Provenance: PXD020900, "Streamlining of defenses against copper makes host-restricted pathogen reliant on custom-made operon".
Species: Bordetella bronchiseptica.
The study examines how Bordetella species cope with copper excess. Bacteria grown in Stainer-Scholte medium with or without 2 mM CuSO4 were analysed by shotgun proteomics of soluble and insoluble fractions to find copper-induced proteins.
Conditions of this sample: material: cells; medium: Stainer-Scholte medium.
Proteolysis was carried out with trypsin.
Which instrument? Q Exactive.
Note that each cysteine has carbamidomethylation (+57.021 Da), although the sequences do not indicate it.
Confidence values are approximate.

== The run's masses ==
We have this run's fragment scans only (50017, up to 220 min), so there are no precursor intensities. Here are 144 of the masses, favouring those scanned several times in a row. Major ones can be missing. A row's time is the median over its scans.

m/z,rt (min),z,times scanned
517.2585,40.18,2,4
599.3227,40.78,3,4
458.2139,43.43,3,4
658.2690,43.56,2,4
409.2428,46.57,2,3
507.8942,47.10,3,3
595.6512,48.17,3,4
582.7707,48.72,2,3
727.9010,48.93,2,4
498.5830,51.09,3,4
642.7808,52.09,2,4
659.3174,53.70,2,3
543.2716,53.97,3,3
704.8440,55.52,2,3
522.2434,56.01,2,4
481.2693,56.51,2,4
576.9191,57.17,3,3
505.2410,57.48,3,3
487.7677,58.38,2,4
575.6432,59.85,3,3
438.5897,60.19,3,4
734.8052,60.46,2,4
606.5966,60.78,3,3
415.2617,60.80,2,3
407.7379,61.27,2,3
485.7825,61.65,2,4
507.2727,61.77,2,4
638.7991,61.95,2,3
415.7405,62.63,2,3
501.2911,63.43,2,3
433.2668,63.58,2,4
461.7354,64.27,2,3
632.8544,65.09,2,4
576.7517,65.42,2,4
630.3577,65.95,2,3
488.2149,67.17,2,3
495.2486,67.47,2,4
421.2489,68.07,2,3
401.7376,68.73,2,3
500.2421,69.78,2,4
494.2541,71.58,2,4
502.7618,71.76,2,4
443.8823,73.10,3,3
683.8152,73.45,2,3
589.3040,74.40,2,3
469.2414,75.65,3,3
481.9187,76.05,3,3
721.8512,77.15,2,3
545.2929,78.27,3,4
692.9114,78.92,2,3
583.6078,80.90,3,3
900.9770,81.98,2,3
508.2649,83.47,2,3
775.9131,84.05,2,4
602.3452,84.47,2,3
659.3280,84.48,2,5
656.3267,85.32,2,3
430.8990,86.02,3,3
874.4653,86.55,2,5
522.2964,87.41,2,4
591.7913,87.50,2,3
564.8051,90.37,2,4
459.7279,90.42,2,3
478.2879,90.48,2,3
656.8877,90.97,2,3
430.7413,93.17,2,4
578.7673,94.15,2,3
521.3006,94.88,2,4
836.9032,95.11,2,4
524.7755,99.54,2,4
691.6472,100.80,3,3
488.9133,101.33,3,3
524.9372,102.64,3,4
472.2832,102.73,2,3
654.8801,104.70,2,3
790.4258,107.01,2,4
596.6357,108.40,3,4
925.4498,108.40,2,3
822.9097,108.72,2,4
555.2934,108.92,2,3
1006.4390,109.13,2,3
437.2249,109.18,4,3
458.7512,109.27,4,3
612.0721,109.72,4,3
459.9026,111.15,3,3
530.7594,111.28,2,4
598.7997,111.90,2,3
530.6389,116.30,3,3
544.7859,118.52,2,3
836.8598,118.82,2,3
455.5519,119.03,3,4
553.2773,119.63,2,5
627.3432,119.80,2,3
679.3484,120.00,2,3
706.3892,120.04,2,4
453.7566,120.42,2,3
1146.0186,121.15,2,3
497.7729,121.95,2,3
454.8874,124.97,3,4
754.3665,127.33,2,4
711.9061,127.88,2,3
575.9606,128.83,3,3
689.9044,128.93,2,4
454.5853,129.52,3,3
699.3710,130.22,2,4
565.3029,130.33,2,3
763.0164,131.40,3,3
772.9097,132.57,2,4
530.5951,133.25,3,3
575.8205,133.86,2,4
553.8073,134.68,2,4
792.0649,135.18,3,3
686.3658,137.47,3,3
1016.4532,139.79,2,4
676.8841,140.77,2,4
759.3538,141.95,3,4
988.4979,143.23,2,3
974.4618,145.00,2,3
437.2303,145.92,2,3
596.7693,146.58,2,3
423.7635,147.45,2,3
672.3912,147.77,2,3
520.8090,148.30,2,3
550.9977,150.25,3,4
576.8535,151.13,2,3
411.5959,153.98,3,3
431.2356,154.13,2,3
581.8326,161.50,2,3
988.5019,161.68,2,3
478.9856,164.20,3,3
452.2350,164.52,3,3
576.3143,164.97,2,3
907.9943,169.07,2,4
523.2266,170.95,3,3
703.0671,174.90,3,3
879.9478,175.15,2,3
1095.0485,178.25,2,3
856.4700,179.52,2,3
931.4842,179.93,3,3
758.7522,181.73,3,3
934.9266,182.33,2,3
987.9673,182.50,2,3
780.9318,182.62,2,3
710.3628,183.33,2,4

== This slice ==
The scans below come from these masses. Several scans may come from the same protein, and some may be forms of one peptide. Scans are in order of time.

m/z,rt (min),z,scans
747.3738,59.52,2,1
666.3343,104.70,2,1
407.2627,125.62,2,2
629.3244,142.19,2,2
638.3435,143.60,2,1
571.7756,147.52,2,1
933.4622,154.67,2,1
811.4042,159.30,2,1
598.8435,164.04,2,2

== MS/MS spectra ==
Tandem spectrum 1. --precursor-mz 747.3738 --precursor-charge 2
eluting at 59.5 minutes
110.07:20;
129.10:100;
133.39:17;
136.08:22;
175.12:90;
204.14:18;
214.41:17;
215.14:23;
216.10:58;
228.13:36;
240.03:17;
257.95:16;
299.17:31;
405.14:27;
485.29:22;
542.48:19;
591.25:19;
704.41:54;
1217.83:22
Identified fragments: none made
Top hit: no confident match

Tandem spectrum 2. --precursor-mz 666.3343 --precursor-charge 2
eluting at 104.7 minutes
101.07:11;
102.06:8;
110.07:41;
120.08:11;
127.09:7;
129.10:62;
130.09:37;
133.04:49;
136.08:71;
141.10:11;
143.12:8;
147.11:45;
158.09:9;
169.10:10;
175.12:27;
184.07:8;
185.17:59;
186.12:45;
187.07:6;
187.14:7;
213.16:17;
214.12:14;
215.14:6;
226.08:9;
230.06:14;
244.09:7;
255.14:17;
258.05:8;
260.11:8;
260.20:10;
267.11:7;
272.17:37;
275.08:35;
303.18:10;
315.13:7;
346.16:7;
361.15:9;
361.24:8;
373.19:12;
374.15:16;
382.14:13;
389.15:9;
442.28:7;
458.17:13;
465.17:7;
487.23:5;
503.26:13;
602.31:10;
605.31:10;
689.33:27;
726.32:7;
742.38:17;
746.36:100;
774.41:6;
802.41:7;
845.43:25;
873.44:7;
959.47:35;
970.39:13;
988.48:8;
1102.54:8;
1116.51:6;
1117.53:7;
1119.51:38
Identified fragments:
175.12 y1 +R
272.17 y2 +P
442.28 y4 +GL
602.31 y5 +C
746.36 y7 +GS
845.43 y8 +V
959.47 y9 +N
1119.51 y10 +C
213.16 b2 +LV
373.19 b3 +C
487.23 b4 +N
158.09 y1-NH3
255.14 y2-NH3
185.17 a2
374.15 internal-VCN
133.04 imm. C(cam)
Top hit: LVCNVGSCGLPR (prob. 0.99)

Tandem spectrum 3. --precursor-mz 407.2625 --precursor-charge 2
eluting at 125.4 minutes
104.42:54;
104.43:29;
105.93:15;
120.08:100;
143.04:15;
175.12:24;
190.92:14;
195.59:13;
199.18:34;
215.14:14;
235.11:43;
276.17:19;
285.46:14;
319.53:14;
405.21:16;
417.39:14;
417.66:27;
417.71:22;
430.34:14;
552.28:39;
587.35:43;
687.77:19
Identified fragments:
175.12 y1 +R
587.35 y5
199.18 a2
Top hit: LLELAVR (prob. 0.90)

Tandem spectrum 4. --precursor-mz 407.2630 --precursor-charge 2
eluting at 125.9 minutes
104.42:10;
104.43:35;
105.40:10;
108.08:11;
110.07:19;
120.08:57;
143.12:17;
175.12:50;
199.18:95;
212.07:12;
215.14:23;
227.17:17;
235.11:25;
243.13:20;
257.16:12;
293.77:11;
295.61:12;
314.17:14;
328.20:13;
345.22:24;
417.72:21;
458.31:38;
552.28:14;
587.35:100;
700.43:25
Identified fragments:
175.12 y1 +R
345.22 y3 +AV
458.31 y4 +L
587.35 y5 +E
700.43 y6 +L
227.17 b2 +LL
257.16 y2-NH3
328.20 y3-NH3
199.18 a2
215.14 internal-LE-CO
243.13 internal-LE
314.17 internal-ELA
Top hit: LLELAVR (prob. 0.99)

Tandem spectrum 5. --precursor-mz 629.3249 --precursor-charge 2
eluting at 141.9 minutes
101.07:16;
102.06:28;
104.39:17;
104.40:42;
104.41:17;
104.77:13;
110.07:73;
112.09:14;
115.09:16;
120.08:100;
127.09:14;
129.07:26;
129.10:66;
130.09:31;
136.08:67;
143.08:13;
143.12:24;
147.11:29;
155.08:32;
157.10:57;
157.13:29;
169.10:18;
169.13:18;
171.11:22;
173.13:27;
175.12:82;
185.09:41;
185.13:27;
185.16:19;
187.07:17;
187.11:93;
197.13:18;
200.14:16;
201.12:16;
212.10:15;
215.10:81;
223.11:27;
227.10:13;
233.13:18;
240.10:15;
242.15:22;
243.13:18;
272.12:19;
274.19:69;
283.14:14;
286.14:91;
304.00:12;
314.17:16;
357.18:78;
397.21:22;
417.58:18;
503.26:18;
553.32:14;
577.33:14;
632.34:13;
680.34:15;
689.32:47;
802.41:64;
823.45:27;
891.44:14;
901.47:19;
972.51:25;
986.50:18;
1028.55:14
Identified fragments:
175.12 y1 +R
274.19 y2 +V
503.26 y4 +ND
689.32 y6 +AD
802.41 y7 +L
901.47 y8 +V
972.51 y9 +A
215.10 b2 +DV
286.14 b3 +A
357.18 b4 +A
187.11 a2
242.15 internal-VAA
112.09 imm. R-NH3
Top hit: DVAAVLADNDVR (prob. 0.99)

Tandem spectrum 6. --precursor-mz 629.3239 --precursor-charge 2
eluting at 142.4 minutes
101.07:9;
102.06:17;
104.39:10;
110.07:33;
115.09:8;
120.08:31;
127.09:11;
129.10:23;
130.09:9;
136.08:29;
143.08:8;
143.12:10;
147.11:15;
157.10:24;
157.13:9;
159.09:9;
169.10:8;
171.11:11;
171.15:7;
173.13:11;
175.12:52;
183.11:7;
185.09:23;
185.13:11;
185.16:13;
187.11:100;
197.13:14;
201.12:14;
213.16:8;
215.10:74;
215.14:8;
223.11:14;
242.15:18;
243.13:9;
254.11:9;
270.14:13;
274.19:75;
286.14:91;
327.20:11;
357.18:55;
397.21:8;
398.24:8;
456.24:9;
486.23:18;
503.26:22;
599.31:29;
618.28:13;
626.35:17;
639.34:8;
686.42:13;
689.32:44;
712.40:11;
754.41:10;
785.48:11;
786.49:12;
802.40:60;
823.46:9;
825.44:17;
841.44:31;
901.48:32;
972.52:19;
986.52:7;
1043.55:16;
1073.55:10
Same precursor as scan 5. The peaks in common include scan 5's b4, y1, y2, y4, y6, y7, y8 and y9.
Identified fragments:
175.12 y1 +R
274.19 y2 +V
503.26 y4 +ND
618.28 y5 +D
689.32 y6 +A
802.40 y7 +L
901.48 y8 +V
972.52 y9 +A
1043.55 y10 +A
215.10 b2 +DV
286.14 b3 +A
357.18 b4 +A
456.24 b5 +V
486.23 y4-NH3
187.11 a2
115.09 internal-AA-CO
143.08 internal-AA
143.12 internal-VA-CO
157.13 internal-LA-CO
171.11 internal-VA
185.13 internal-LA
185.16 internal-VL-CO
213.16 internal-VL
242.15 internal-VAA
Top hit: DVAAVLADNDVR (prob. 0.99)

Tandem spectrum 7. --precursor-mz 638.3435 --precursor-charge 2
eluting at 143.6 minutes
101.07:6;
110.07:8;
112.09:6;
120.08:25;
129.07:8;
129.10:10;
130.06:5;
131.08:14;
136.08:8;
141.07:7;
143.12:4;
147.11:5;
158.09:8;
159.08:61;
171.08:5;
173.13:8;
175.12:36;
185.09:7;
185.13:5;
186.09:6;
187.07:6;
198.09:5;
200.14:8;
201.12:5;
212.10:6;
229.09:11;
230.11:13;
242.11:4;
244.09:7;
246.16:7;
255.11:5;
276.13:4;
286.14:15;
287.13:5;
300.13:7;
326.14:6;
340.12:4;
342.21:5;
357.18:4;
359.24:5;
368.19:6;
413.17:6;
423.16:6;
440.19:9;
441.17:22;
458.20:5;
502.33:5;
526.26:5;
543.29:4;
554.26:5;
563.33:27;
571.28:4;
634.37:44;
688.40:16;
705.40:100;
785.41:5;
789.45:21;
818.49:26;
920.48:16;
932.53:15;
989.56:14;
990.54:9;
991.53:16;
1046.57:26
Identified fragments:
175.12 y1 +R
246.16 y2 +A
359.24 y3 +L
563.33 y5 +GF
634.37 y6 +A
705.40 y7 +A
818.49 y8 +I
932.53 y9 +N
989.56 y10 +G
1046.57 y11 +G
159.08 b2 +TG
230.11 b3 +A
287.13 b4 +G
458.20 b6 +GN
571.28 b7 +I
158.09 y1-NH3
342.21 y3-NH3
141.07 b2-H2O
212.10 b3-H2O
326.14 b5-H2O
440.19 b6-H2O
441.17 b6-NH3
554.26 b7-NH3
131.08 a2
543.29 a7
101.07 internal-GA-CO
129.07 internal-GA
185.13 internal-IA
186.09 internal-GAG
229.09 internal-GGN
276.13 internal-AGF
300.13 internal-AGGN
112.09 imm. R-NH3
120.08 imm. F
Top hit: TGAGGNIAAGFLAR (prob. 0.99)

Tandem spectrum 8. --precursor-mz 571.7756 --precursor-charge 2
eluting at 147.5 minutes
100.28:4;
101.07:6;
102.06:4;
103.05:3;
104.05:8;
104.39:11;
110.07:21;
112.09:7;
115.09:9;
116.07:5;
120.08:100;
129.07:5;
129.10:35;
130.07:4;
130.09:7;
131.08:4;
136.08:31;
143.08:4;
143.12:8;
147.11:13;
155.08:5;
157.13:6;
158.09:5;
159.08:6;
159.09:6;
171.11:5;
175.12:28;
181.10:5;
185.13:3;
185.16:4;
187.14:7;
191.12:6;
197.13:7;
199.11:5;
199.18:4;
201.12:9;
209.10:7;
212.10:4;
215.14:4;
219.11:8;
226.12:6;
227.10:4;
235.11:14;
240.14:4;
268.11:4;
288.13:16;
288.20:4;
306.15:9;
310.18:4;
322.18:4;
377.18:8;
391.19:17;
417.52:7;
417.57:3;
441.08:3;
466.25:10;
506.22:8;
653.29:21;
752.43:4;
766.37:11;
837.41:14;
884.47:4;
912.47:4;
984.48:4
Identified fragments:
175.12 y1 +R
391.19 y3 +SE
506.22 y4 +D
653.29 y5 +F
766.37 y6 +I
837.41 y7 +A
984.48 y8 +F
159.08 b2 +AS
306.15 b3 +F
377.18 b4 +A
158.09 y1-NH3
288.13 b3-H2O
131.08 a2
157.13 internal-AI-CO
185.13 internal-AI
191.12 internal-FA-CO
219.11 internal-FA
235.11 internal-SF
102.06 imm. E
112.09 imm. R-NH3
120.08 imm. F
Top hit: ASFAIFDSER (prob. 0.99)

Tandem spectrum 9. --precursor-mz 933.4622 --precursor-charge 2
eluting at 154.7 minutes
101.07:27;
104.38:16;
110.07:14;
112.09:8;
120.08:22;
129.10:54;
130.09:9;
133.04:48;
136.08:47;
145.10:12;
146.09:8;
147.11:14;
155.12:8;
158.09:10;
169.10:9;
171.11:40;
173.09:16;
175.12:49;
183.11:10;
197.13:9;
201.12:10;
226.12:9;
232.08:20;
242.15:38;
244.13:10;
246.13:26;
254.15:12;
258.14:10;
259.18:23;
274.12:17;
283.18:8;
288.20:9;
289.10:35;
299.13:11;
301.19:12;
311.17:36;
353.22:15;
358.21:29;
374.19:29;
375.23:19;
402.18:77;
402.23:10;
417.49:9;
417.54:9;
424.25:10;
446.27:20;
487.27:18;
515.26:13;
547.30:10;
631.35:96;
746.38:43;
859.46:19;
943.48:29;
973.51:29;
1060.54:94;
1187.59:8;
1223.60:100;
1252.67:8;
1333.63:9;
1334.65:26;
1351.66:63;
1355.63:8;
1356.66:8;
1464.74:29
Identified fragments:
175.12 y1 +R
288.20 y2 +L
375.23 y3 +S
446.27 y4 +A
631.35 y6 +GQ
746.38 y7 +D
859.46 y8 +I
973.51 y9 +N
1060.54 y10 +S
1223.60 y11 +Y
1351.66 y12 +Q
1464.74 y13 +L
171.11 b2 +LG
242.15 b3 +A
402.18 b4 +C
515.26 b5 +L
158.09 y1-NH3
358.21 y3-NH3
374.19 a4
487.27 a5
183.11 internal-SL-H2O
201.12 internal-SL
232.08 internal-AC
246.13 internal-CL-CO
274.12 internal-CL
289.10 internal-GAC
101.07 imm. Q
112.09 imm. R-NH3
133.04 imm. C(cam)
136.08 imm. Y
Top hit: LGACLQYSNIDGQASLR (prob. 0.99)

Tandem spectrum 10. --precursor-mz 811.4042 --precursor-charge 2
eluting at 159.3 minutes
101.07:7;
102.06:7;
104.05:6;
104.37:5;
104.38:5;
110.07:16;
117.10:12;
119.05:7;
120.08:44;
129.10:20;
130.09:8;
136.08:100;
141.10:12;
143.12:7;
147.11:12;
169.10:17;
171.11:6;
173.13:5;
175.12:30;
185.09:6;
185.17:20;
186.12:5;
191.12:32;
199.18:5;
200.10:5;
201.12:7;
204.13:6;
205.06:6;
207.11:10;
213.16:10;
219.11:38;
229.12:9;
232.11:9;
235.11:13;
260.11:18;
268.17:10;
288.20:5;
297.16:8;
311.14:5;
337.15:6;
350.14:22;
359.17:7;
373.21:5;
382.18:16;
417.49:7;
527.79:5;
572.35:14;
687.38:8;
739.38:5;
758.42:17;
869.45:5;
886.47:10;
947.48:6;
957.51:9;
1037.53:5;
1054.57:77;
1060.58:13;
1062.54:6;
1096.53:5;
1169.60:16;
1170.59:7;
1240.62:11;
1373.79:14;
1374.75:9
Identified fragments:
175.12 y1 +R
288.20 y2 +L
572.35 y5 +VNA
687.38 y6 +D
758.42 y7 +A
886.47 y8 +Q
957.51 y9 +A
1054.57 y10 +P
527.79 y10(2+)
1169.60 y11 +D
1240.62 y12 +A
219.11 b2 +AF
382.18 b3 +Y
869.45 y8-NH3
1037.53 y10-NH3
191.12 a2
141.10 internal-PA-CO
169.10 internal-PA
200.10 internal-AQ
207.11 internal-YA-CO
235.11 internal-YA
297.16 internal-PAQ
311.14 internal-FY
350.14 internal-YAD
101.07 imm. Q
120.08 imm. F
136.08 imm. Y
Top hit: AFYADPAQADVNALR (prob. 0.99)

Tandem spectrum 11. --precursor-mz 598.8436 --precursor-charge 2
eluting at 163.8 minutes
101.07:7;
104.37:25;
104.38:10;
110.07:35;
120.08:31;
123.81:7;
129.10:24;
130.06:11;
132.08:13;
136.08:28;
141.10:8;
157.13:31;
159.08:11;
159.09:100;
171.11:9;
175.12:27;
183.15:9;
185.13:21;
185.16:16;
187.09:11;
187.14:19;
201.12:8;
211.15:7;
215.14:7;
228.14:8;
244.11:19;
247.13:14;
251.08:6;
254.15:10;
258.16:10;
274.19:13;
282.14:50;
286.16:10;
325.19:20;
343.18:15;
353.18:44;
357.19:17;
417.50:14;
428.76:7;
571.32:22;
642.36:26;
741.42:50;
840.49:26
Identified fragments:
175.12 y1 +R
274.19 y2 +V
571.32 y5 +PAE
642.36 y6 +A
741.42 y7 +V
840.49 y8 +V
171.11 b2 +IG
357.19 b3 +W
343.18 internal-GWV
159.09 imm. W
Top hit: IGWVVAPAEVR (prob. 0.99)

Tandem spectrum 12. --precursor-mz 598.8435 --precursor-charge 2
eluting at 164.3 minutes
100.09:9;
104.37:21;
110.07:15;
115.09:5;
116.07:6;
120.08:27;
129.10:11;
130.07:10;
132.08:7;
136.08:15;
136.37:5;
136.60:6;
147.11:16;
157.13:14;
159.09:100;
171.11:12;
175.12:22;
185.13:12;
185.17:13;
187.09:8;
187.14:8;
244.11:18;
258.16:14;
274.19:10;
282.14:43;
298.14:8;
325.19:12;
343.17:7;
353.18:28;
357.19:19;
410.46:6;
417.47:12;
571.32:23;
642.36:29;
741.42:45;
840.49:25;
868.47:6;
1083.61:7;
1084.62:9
The same precursor as scan 11. Recurring here: scan 11's b2, b3, y1, y2, y5, y6, y7 and y8.
Identified fragments:
175.12 y1 +R
274.19 y2 +V
571.32 y5 +PAE
642.36 y6 +A
741.42 y7 +V
840.49 y8 +V
1083.61 y10 +GW
171.11 b2 +IG
357.19 b3 +W
244.11 internal-GW
298.14 internal-PAE
159.09 imm. W
Top hit: IGWVVAPAEVR (prob. 0.99)

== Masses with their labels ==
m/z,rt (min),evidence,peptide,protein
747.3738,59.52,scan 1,unlabelled,-
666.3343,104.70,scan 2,LVCNVGSCGLPR,Phosphoesterase (A0A0H3LL71)
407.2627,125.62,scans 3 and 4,LLELAVR,"Aminotransferase, class I/II (A0ABR4RGY8)"
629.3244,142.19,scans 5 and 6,DVAAVLADNDVR,Tripartite tricarboxylate transporter family receptor (A0ABR4REH2)
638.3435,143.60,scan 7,TGAGGNIAAGFLAR,Tripartite tricarboxylate transporter family receptor (A0ABR4REH2)
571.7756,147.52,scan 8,ASFAIFDSER,Phosphoesterase (A0A0H3LL71)
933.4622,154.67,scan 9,LGACLQYSNIDGQASLR,"Aminotransferase, class I/II (A0ABR4RGY8)"
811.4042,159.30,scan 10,AFYADPAQADVNALR,"Aminotransferase, class I/II (A0ABR4RGY8)"
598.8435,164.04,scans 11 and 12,IGWVVAPAEVR,"Aminotransferase, class I/II (A0ABR4RGY8)"

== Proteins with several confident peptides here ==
- Scans 2 and 8: 2 peptides of Phosphoesterase (BB0125, A0A0H3LL71). These scans cover residues 163-174 and 179-188 of its 225 residues.
- Scans 3, 4, 9, 10, 11 and 12: 4 peptides of Aminotransferase, class I/II (L490_5092, A0ABR4RGY8). These scans cover residues 63-79, 193-199, 251-261 and 362-376 of its 413 residues.
- Scans 5, 6 and 7: 2 peptides of Tripartite tricarboxylate transporter family receptor (L490_2177, A0ABR4REH2). These scans cover residues 68-81 and 270-281 of its 322 residues.